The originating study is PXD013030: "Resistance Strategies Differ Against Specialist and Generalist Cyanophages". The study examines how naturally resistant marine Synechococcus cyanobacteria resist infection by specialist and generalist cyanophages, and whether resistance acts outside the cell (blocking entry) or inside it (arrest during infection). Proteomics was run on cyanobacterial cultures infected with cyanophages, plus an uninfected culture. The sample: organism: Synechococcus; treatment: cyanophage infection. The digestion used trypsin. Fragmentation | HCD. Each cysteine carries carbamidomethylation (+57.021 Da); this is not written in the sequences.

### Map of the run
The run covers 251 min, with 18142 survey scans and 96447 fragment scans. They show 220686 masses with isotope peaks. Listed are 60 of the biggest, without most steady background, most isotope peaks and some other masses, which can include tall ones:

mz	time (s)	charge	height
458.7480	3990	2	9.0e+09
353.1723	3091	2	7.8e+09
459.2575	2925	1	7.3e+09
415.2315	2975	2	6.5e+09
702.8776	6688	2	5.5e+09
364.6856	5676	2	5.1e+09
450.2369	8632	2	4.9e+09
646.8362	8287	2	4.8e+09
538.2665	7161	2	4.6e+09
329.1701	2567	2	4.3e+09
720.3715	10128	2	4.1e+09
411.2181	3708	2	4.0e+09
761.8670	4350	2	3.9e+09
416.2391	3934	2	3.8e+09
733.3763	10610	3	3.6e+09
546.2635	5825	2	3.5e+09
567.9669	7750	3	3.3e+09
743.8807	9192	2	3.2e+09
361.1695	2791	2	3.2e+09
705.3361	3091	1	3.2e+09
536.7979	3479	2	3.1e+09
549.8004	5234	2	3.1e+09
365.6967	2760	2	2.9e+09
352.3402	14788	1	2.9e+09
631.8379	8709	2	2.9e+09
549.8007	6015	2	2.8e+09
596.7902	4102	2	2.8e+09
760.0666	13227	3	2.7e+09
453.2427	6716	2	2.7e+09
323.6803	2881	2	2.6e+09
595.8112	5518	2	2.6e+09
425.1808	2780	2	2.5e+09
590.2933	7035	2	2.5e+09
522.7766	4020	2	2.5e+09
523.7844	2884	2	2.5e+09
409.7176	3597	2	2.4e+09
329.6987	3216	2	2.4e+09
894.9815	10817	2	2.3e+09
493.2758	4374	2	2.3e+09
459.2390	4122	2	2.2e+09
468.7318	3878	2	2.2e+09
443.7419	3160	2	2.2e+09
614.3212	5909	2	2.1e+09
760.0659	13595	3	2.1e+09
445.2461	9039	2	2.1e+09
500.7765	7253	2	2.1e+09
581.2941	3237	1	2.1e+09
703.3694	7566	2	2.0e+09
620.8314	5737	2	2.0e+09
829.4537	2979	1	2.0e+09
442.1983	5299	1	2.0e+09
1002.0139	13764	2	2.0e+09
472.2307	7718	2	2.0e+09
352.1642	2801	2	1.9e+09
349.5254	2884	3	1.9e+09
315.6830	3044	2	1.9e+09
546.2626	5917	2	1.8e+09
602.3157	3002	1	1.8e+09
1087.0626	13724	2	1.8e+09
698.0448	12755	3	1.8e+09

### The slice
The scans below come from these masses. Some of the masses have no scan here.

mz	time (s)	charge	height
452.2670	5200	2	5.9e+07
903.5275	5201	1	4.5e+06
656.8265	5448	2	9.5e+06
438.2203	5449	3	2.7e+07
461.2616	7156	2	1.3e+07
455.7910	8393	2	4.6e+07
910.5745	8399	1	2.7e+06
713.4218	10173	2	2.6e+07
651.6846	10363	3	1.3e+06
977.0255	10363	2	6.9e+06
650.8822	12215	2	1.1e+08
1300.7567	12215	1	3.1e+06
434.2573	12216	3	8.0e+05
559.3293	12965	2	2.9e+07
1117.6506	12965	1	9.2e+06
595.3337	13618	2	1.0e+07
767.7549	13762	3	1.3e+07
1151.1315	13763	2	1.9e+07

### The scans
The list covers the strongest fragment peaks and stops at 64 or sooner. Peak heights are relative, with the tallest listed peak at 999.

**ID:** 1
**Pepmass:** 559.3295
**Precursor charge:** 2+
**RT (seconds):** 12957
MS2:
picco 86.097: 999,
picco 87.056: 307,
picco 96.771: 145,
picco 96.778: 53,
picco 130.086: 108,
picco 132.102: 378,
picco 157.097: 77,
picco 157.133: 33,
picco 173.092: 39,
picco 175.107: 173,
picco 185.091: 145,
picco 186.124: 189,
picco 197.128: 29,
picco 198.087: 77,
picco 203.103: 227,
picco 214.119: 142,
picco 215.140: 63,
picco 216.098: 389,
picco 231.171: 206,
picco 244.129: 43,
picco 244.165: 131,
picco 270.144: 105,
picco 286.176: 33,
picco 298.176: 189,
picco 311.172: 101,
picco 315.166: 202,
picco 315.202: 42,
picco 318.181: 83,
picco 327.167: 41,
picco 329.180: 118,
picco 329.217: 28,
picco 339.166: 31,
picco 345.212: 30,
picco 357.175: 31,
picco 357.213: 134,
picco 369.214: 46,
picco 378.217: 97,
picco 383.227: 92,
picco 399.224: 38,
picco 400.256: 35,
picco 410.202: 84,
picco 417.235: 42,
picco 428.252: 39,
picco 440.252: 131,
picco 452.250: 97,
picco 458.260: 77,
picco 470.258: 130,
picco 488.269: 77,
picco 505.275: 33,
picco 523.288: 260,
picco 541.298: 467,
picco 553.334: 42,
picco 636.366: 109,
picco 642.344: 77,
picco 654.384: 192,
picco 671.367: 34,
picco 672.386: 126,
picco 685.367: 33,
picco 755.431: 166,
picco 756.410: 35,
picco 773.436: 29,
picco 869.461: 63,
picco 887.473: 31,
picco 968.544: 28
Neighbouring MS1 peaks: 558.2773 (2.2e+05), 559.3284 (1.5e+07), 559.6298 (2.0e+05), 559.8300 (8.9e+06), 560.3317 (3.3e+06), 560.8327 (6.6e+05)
Fragment matches: 132.102 y1; 231.171 y2; 345.212 y3; 203.103 b2; 417.235 b4; 488.269 b5; 672.386 b7; 773.436 b8; 887.473 b9; 428.252 y4-H2O; 185.091 b2-H2O; 298.176 b3-H2O; 399.224 b4-H2O; 470.258 b5-H2O; 541.298 b6-H2O; 654.384 b7-H2O; 755.431 b8-H2O; 869.461 b9-H2O; 968.544 b10-H2O; 175.107 a2; 173.092 int TA; 186.124 int NV-CO; 197.128 int TL-H2O; 198.087 int TN-H2O; 214.119 int NV; 215.140 int TL; 216.098 int TN; 244.129 int TAA; 286.176 int LTA; 311.172 int ITN-H2O; 315.166 int TNV; 329.180 int ITN; 357.213 int LTAA; 86.097 Imm-L/I; 87.056 Imm-N
Top candidate: TTLTAAITNVL (0.99)

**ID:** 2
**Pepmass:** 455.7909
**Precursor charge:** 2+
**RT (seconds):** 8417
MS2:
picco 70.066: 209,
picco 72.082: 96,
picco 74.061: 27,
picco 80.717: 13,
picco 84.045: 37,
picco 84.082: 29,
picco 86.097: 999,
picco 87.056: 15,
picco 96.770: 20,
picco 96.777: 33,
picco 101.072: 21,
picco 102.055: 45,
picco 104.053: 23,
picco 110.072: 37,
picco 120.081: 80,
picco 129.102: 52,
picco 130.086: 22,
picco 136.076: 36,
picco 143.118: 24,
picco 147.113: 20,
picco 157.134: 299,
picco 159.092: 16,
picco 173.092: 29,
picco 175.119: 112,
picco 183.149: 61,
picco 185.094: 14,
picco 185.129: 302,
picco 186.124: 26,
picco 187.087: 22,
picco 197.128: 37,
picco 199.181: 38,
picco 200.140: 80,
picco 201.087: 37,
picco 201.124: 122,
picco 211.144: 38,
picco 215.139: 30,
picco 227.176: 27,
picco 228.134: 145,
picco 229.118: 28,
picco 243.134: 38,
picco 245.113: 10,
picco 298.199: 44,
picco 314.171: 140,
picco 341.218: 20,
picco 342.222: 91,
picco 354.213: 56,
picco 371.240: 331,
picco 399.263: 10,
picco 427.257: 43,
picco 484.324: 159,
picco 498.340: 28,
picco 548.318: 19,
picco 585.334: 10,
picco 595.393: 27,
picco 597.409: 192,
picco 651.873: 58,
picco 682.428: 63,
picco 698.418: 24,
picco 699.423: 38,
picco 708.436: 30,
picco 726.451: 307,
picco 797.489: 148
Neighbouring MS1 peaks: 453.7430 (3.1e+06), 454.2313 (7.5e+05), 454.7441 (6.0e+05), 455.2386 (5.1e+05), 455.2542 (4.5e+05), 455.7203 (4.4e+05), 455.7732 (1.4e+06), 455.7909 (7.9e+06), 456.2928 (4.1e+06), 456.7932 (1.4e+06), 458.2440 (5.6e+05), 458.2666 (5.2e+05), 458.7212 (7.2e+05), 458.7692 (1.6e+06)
Fragment matches: 175.119 y1; 371.240 y3; 484.324 y4; 597.409 y5; 726.451 y6; 797.489 y7; 185.129 b2; 314.171 b3; 427.257 b4; 354.213 y3-NH3; 708.436 y6-H2O; 157.134 a2; 399.263 a4; 173.092 int AE-CO; 183.149 int IP-CO; 197.128 int PV; 199.181 int LI-CO; 201.087 int AE; 211.144 int IP; 215.139 int EL-CO; 227.176 int LI; 243.134 int EL; 70.066 Imm-P; 72.082 Imm-V; 84.045 Imm-E-H2O; 86.097 Imm-L/I; 102.055 Imm-E
Top candidate: LAELIPVR (0.99)

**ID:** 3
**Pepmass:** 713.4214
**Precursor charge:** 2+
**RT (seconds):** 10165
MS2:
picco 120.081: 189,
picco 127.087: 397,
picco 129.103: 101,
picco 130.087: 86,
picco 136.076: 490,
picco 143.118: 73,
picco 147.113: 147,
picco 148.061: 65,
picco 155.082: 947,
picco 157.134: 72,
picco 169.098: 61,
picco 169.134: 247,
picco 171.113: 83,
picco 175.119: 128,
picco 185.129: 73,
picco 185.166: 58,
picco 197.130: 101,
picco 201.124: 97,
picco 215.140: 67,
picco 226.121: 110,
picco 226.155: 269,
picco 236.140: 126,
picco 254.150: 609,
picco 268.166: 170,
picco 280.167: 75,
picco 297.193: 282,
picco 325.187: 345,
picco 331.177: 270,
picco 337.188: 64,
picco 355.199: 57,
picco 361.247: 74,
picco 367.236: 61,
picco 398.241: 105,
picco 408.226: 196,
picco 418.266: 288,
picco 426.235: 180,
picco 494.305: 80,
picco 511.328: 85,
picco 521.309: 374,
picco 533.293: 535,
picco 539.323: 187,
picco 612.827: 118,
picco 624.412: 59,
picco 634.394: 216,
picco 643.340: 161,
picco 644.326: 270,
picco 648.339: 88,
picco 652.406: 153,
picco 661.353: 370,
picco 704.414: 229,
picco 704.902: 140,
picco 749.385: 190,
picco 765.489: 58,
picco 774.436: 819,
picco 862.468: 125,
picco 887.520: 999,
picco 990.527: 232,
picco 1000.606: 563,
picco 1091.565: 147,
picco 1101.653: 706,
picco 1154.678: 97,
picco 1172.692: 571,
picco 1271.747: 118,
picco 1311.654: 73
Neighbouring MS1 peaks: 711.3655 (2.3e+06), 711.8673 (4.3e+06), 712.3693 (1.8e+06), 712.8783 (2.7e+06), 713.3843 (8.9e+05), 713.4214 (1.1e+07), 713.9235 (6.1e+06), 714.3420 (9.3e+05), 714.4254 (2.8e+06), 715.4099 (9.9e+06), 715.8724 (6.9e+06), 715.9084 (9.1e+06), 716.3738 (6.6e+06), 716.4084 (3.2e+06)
Fragment matches: 147.113 y1; 361.247 y3; 418.266 y4; 533.293 y5; 661.353 y6; 774.436 y7; 887.520 y8; 1000.606 y9; 1101.653 y10; 1172.692 y11; 1271.747 y12; 155.082 b2; 254.150 b3; 325.187 b4; 426.235 b5; 539.323 b6; 652.406 b7; 765.489 b8; 129.103 y1-H2O; 130.087 y1-NH3; 643.340 y6-H2O; 644.326 y6-NH3; 1154.678 y11-H2O; 236.140 b3-H2O; 408.226 b5-H2O; 521.309 b6-H2O; 634.394 b7-H2O; 127.087 a2; 226.155 a3; 297.193 a4; 398.241 a5; 511.328 a6; 624.412 a7; 704.414 precursor-H2O++; 704.902 precursor-NH3++; 143.118 int VA-CO; 169.134 int PV-CO; 171.113 int VA; 197.130 int PV; 215.140 int TL; 268.166 int PVA
Top candidate: GPVATLLIQN[Deamidated]GTLK (0.99)

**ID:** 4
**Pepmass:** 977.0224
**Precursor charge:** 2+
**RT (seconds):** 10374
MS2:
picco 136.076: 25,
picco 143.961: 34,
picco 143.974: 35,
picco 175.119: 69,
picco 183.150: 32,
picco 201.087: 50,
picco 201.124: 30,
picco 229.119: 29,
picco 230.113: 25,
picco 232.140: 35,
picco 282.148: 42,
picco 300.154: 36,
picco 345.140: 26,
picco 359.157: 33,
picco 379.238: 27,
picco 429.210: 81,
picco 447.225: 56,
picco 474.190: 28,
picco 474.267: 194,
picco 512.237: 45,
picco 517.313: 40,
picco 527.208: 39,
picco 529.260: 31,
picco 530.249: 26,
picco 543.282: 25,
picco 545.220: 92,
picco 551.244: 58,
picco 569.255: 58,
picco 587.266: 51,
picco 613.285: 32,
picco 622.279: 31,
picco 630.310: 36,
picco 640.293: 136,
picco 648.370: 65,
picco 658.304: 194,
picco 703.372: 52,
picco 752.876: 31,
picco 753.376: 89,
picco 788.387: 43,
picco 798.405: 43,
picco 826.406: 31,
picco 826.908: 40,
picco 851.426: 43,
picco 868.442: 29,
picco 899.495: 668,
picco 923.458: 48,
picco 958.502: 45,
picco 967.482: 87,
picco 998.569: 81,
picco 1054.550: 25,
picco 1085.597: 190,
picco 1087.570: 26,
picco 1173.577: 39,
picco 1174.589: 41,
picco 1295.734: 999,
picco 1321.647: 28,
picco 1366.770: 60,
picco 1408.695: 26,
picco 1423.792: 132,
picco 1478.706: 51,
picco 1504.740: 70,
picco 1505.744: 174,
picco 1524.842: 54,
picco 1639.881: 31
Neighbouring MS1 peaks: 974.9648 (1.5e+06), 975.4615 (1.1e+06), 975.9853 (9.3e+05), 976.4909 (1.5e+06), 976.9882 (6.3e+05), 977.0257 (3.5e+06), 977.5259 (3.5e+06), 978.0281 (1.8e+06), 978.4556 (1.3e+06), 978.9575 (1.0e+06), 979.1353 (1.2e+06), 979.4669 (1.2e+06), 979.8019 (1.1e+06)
Fragment matches: 175.119 y1; 232.140 y2; 517.313 y5; 703.372 y7; 899.495 y9; 998.569 y10; 1085.597 y11; 1295.734 y13; 648.370 y13++; 1366.770 y14; 1423.792 y15; 1524.842 y16; 1639.881 y17; 530.249 b5; 587.266 b6; 658.304 b7; 868.442 b9; 1054.550 b11; 512.237 b5-H2O; 569.255 b6-H2O; 640.293 b7-H2O; 630.310 a7; 201.087 int EA; 201.124 int IS; 230.113 int TGA; 300.154 int IAD; 345.140 int ADTG; 359.157 int GEAT
Top candidate: EIADTGAPISVPVGEATLGR (0.99)

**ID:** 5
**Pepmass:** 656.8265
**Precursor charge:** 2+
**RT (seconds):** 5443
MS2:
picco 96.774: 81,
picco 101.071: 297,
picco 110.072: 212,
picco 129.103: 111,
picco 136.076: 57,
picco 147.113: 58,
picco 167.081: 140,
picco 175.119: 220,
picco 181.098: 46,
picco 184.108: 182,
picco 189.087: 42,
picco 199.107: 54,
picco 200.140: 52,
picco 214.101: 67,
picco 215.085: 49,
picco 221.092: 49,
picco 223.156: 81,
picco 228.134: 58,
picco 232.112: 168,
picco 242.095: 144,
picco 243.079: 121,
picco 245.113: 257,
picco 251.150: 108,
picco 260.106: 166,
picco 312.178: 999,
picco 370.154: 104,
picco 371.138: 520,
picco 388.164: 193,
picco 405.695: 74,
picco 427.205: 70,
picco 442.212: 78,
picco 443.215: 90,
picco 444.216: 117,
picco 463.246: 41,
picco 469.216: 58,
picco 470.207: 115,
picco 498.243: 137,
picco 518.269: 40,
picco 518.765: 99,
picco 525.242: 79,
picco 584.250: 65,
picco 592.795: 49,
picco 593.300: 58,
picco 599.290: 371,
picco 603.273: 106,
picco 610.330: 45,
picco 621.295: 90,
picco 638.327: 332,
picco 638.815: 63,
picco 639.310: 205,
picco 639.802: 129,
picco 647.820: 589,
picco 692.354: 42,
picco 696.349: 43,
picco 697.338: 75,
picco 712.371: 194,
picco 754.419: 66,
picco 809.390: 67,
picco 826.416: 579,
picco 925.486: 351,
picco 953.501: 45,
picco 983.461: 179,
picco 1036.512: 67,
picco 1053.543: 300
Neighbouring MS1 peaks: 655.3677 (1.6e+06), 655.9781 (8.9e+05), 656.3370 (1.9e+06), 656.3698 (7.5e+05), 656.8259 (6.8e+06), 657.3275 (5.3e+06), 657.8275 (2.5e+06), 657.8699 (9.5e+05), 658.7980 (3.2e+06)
Fragment matches: 175.119 y1; 312.178 y2; 427.205 y3; 498.243 y4; 599.290 y5; 712.371 y6; 826.416 y7; 925.486 y8; 463.246 y8++; 1053.543 y9; 592.795 y10++; 260.106 b2; 388.164 b3; 809.390 y7-NH3; 1036.512 y9-NH3; 518.269 y9-H2O++; 518.765 y9-NH3++; 242.095 b2-H2O; 243.079 b2-NH3; 370.154 b3-H2O; 371.138 b3-NH3; 470.207 b4-NH3; 584.250 b5-NH3; 696.349 b6-H2O; 697.338 b6-NH3; 983.461 b9-H2O; 101.071 a1; 232.112 a2; 647.820 precursor-H2O++; 200.140 int QV-CO; 228.134 int QV; 110.072 Imm-H; 593.300 y10++ isotope
Top candidate: QMQVNLTADHR (0.99)

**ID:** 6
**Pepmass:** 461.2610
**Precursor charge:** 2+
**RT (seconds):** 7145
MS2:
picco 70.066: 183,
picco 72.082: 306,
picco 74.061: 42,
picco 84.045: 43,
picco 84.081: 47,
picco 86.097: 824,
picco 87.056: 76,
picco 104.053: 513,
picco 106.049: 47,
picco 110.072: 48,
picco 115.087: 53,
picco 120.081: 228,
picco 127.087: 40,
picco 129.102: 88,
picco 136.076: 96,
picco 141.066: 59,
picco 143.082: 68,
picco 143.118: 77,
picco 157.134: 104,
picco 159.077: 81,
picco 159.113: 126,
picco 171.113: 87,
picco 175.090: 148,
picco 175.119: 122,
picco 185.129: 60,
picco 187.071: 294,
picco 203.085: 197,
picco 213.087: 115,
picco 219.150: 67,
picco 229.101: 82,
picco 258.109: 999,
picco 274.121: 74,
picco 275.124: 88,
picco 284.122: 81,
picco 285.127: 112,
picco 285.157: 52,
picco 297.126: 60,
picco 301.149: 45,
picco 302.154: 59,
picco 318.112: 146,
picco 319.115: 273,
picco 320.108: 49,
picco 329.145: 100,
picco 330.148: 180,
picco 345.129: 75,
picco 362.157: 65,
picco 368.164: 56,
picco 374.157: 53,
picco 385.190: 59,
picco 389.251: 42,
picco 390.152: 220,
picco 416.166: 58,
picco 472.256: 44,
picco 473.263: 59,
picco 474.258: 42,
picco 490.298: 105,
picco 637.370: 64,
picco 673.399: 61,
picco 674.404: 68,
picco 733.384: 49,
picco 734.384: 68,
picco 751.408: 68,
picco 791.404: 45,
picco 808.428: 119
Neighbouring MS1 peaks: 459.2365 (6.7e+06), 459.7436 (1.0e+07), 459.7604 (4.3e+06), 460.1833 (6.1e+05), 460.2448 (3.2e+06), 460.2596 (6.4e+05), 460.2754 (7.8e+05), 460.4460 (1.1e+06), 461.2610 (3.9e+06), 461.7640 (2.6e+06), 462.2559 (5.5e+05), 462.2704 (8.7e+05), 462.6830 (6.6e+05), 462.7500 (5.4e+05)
Fragment matches: 175.119 y1; 389.251 y3; 490.298 y4; 637.370 y5; 751.408 y6; 808.428 y7; 171.113 b2; 285.157 b3; 734.384 y6-NH3; 791.404 y7-NH3; 143.118 a2; 74.061 Imm-T; 86.097 Imm-L/I; 87.056 Imm-N; 120.081 Imm-F
Top candidate: LGNFTTIR (0.95)

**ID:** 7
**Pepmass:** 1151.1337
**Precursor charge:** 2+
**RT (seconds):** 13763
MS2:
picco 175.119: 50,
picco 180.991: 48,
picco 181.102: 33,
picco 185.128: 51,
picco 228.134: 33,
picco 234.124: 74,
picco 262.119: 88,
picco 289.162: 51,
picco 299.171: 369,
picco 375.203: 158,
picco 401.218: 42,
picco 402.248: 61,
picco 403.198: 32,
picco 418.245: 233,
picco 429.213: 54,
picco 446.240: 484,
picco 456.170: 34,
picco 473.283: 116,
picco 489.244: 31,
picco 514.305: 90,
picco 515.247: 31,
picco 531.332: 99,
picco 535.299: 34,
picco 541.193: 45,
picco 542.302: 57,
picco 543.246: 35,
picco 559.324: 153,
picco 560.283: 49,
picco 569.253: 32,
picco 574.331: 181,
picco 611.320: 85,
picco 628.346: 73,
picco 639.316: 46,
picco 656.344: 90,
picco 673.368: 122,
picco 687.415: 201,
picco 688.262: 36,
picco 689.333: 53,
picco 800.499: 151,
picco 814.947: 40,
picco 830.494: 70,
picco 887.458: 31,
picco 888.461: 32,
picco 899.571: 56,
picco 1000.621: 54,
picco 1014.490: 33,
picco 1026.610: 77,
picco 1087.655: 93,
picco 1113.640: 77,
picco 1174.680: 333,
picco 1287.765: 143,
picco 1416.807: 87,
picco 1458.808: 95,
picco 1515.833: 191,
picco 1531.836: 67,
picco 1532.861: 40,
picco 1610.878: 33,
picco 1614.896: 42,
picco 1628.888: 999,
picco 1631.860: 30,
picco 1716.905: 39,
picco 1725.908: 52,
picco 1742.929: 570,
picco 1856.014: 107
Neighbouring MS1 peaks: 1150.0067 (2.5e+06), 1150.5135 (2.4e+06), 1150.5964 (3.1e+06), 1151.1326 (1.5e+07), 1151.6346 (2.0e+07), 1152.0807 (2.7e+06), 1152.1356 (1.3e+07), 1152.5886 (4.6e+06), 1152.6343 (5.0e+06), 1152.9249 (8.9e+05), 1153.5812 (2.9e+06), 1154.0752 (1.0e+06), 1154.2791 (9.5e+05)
Fragment matches: 175.119 y1; 289.162 y2; 402.248 y3; 473.283 y4; 574.331 y5; 687.415 y6; 800.499 y7; 899.571 y8; 1000.621 y9; 1087.655 y10; 1174.680 y11; 1287.765 y12; 1416.807 y13; 1531.836 y14; 1628.888 y15; 814.947 y15++; 1742.929 y16; 1856.014 y17; 185.128 b2; 299.171 b3; 446.240 b4; 559.324 b5; 673.368 b6; 1014.490 b9; 1610.878 y15-H2O; 1725.908 y16-NH3; 429.213 b4-NH3; 542.302 b5-NH3; 656.344 b6-NH3; 418.245 a4; 531.332 a5; 228.134 int LN; 234.124 int NF-CO; 262.119 int NF; 375.203 int LNF; 456.170 int NPDE; 489.244 int NFIN
Top candidate: ALNFINPDEISSTVLLTALNR (0.99)

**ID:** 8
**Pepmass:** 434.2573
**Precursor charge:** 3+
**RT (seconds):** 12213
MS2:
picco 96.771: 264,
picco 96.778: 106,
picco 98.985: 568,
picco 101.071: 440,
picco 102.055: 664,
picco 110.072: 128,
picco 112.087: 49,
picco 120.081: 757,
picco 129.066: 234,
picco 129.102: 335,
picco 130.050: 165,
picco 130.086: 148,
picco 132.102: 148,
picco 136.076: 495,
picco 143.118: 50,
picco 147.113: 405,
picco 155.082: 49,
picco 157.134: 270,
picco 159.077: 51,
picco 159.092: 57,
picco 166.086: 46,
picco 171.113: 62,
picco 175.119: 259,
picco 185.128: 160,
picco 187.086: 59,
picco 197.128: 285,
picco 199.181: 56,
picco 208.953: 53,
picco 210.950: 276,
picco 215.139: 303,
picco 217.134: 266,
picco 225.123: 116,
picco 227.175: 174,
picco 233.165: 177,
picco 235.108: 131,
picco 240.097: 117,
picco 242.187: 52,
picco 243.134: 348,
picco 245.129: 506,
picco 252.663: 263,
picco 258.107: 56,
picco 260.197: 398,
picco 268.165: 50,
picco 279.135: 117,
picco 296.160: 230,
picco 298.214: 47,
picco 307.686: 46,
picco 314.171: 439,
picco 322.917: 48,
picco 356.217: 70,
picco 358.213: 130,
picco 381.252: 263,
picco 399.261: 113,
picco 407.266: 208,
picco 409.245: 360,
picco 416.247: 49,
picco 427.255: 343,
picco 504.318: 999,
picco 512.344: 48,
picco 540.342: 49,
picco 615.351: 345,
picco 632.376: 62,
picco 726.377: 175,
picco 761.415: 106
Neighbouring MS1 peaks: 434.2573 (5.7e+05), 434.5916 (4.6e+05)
Fragment matches: 147.113 y1; 260.197 y2; 407.266 y3; 504.318 y4; 252.663 y4++; 632.376 y5; 761.415 y6; 243.134 b2; 314.171 b3; 427.255 b4; 540.342 b5; 129.102 y1-H2O; 130.086 y1-NH3; 242.187 y2-H2O; 615.351 y5-NH3; 225.123 b2-H2O; 296.160 b3-H2O; 409.245 b4-H2O; 102.055 a1; 215.139 a2; 399.261 a4; 512.344 a5; 157.134 int LA-CO; 185.128 int LA; 199.181 int LL-CO; 217.134 int PF-CO; 227.175 int LL; 240.097 int EQ-H2O; 245.129 int PF; 258.107 int EQ; 298.214 int LAL; 356.217 int LLE; 358.213 int PFI; 101.071 Imm-Q; 120.081 Imm-F
Top candidate: ELALLEQPFIK (0.99)

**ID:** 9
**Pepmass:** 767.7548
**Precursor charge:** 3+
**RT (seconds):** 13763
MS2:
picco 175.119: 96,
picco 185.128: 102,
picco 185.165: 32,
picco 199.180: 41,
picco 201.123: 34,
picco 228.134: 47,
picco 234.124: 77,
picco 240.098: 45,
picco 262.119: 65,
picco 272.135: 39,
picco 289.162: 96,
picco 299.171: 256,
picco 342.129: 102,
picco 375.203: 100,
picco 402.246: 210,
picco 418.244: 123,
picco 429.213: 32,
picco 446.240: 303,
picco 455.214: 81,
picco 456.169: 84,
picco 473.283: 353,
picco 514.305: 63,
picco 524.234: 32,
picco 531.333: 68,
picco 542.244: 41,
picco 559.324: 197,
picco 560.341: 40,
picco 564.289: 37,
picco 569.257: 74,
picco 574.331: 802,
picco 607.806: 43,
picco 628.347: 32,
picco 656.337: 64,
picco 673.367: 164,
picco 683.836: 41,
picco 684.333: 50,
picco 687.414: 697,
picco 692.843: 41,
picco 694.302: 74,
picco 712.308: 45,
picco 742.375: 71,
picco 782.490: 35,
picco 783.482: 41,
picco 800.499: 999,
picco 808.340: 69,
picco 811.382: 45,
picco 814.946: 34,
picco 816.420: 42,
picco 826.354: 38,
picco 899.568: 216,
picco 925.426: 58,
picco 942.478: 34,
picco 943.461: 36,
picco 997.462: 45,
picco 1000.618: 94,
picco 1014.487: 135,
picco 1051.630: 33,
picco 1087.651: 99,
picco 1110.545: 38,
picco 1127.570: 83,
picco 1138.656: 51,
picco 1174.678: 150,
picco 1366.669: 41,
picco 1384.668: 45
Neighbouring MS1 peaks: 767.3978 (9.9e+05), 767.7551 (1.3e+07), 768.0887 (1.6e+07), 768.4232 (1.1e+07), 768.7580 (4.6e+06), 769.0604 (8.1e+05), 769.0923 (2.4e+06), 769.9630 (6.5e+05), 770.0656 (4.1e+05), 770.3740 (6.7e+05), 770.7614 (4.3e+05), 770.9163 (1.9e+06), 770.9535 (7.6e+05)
The same neutral mass as scan 7, in a different charge state and at about the same time. Recurring here: scan 7's y5, y6, y7, y8, y9, y10, y11 and y15++.
Fragment matches: 175.119 y1; 289.162 y2; 402.246 y3; 473.283 y4; 574.331 y5; 687.414 y6; 800.499 y7; 899.568 y8; 1000.618 y9; 1087.651 y10; 1174.678 y11; 814.946 y15++; 185.128 b2; 299.171 b3; 446.240 b4; 559.324 b5; 673.367 b6; 1014.487 b9; 1127.570 b10; 272.135 y2-NH3; 782.490 y7-H2O; 429.213 b4-NH3; 656.337 b6-NH3; 997.462 b9-NH3; 1110.545 b10-NH3; 1384.668 b13-H2O; 418.244 a4; 531.333 a5; 201.123 int IS; 228.134 int LN; 234.124 int NF-CO; 262.119 int NF; 342.129 int PDE; 375.203 int LNF; 455.214 int PDEI; 456.169 int NPDE; 542.244 int PDEIS
Top candidate: ALNFINPDEISSTVLLTALNR (0.99)

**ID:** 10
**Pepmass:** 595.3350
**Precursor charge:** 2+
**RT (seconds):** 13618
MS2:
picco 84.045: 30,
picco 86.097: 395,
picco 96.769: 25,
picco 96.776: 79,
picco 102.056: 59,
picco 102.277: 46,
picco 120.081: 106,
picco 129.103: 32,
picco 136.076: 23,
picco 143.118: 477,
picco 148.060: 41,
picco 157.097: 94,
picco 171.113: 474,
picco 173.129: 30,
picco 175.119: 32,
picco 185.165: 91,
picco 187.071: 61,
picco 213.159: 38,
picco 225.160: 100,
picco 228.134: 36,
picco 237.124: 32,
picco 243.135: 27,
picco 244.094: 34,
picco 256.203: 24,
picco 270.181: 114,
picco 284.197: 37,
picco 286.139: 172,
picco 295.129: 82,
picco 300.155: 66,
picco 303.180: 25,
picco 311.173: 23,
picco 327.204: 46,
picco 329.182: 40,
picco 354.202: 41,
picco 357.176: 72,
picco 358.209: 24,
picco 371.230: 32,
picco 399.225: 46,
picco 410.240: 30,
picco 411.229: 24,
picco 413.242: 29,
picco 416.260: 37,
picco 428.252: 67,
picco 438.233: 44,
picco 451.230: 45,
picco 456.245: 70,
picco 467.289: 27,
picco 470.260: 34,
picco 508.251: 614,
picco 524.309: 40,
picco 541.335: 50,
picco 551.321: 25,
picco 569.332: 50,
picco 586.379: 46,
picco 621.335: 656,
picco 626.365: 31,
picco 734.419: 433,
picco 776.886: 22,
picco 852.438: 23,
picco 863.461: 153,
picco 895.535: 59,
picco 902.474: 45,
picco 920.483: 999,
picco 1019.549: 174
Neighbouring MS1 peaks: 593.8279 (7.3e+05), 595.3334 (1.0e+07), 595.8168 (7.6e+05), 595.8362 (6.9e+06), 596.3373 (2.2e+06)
Fragment matches: 148.060 y1; 295.129 y2; 451.230 y3; 508.251 y4; 621.335 y5; 311.173 y5++; 734.419 y6; 863.461 y7; 920.483 y8; 1019.549 y9; 171.113 b2; 270.181 b3; 327.204 b4; 456.245 b5; 569.332 b6; 895.535 b9; 902.474 y8-H2O; 438.233 b5-H2O; 551.321 b6-H2O; 143.118 a2; 428.252 a5; 541.335 a6; 129.103 int VG-CO; 157.097 int VG; 185.165 int LV-CO; 187.071 int GE; 213.159 int LV; 243.135 int EI; 284.197 int ILG; 286.139 int VGE; 300.155 int GEI; 399.225 int LVGE; 413.242 int GEIL; 84.045 Imm-E-H2O; 86.097 Imm-L/I; 102.056 Imm-E; 120.081 Imm-F
Top candidate: GLVGEILGRFE (0.99)

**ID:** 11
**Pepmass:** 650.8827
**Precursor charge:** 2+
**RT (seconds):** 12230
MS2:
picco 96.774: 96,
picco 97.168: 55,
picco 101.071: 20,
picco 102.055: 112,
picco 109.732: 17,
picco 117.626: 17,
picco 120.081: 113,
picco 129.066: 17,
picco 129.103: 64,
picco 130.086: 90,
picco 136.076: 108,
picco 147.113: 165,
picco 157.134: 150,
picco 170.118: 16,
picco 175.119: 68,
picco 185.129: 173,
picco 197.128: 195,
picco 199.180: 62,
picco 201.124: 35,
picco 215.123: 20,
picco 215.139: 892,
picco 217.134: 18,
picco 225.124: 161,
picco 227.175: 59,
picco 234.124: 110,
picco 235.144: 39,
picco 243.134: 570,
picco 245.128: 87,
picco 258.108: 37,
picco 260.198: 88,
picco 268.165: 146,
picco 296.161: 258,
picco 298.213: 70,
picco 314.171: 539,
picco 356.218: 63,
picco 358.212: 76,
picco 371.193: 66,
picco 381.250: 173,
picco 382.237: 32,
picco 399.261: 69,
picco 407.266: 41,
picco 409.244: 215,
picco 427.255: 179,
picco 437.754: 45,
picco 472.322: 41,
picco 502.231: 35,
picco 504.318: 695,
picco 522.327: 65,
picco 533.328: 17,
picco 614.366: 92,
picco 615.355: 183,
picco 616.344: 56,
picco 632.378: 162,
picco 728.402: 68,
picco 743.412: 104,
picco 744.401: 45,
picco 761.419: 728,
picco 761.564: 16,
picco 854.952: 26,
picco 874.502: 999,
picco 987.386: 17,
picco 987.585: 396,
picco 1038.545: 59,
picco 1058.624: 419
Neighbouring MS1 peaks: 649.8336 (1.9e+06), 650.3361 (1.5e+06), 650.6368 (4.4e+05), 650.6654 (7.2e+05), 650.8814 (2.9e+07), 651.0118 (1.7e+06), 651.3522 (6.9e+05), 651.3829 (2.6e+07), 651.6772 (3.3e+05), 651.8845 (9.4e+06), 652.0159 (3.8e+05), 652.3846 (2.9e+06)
Same neutral mass as scan 8, at another charge and at about the same time. Recurring here: that scan's b3, b4, y1, y2, y3, y4, y5 and y6.
Fragment matches: 147.113 y1; 260.198 y2; 407.266 y3; 504.318 y4; 632.378 y5; 761.419 y6; 874.502 y7; 437.754 y7++; 987.585 y8; 1058.624 y9; 243.134 b2; 314.171 b3; 427.255 b4; 129.103 y1-H2O; 130.086 y1-NH3; 615.355 y5-NH3; 743.412 y6-H2O; 225.124 b2-H2O; 296.161 b3-H2O; 409.244 b4-H2O; 522.327 b5-H2O; 102.055 a1; 215.139 a2; 399.261 a4; 157.134 int LA-CO; 185.129 int LA; 199.180 int LL-CO; 217.134 int PF-CO; 227.175 int LL; 245.128 int PF; 258.108 int EQ; 298.213 int LAL; 356.218 int LLE; 358.212 int PFI; 371.193 int LEQ; 502.231 int EQPF; 101.071 Imm-Q; 120.081 Imm-F
Top candidate: ELALLEQPFIK (0.99)

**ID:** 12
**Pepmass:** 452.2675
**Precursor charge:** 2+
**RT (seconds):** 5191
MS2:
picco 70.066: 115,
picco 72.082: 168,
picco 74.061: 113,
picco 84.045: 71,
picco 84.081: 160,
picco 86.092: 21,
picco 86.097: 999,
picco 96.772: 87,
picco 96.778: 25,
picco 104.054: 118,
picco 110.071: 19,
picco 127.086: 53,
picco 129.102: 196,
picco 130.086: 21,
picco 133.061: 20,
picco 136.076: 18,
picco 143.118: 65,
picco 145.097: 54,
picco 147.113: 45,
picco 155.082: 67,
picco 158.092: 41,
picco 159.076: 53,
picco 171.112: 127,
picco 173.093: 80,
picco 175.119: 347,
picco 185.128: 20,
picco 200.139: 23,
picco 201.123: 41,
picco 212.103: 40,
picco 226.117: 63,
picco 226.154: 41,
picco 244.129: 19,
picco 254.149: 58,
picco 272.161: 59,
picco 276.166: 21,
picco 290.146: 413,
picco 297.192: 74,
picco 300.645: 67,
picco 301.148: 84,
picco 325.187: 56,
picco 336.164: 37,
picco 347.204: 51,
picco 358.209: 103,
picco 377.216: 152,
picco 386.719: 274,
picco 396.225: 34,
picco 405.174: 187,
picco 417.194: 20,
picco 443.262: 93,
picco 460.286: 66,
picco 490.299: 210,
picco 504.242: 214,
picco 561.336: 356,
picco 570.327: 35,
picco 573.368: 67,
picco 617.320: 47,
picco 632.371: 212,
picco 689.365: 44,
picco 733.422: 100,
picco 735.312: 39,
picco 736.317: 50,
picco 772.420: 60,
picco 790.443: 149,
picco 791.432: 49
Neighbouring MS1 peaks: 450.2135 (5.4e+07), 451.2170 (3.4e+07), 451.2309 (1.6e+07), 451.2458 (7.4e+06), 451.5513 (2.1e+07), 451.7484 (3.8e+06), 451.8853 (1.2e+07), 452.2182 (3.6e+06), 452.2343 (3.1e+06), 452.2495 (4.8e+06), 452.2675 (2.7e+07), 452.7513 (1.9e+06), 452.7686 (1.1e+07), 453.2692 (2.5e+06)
Fragment matches: 175.119 y1; 276.166 y2; 377.216 y3; 490.299 y4; 561.336 y5; 632.371 y6; 733.422 y7; 790.443 y8; 171.112 b2; 272.161 b3; 158.092 y1-NH3; 358.209 y7-H2O++; 386.719 y8-H2O++; 254.149 b3-H2O; 325.187 b4-H2O; 396.225 b5-H2O; 143.118 a2; 443.262 precursor-H2O++; 145.097 int TA-CO; 155.082 int TA-H2O; 159.076 int GT; 173.093 int TA; 185.128 int AL; 226.117 int TAA-H2O; 244.129 int TAA; 301.148 int GTAA; 74.061 Imm-T; 86.097 Imm-L/I
Top candidate: LGTAALTTR (0.99)

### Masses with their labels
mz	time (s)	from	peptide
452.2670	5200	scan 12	LGTAALTTR
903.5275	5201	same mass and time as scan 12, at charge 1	LGTAALTTR
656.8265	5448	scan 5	QMQVNLTADHR
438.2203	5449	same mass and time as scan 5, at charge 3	QMQVNLTADHR
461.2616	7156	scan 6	LGNFTTIR
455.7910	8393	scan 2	LAELIPVR
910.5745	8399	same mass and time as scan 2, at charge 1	LAELIPVR
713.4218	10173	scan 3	GPVATLLIQN[Deamidated]GTLK
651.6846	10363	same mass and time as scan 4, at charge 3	EIADTGAPISVPVGEATLGR
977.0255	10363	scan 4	EIADTGAPISVPVGEATLGR
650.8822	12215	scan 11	ELALLEQPFIK
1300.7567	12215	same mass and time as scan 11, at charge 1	ELALLEQPFIK
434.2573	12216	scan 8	ELALLEQPFIK
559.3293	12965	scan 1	TTLTAAITNVL
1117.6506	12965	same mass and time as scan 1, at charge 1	TTLTAAITNVL
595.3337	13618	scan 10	GLVGEILGRFE
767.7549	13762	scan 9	ALNFINPDEISSTVLLTALNR
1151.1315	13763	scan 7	ALNFINPDEISSTVLLTALNR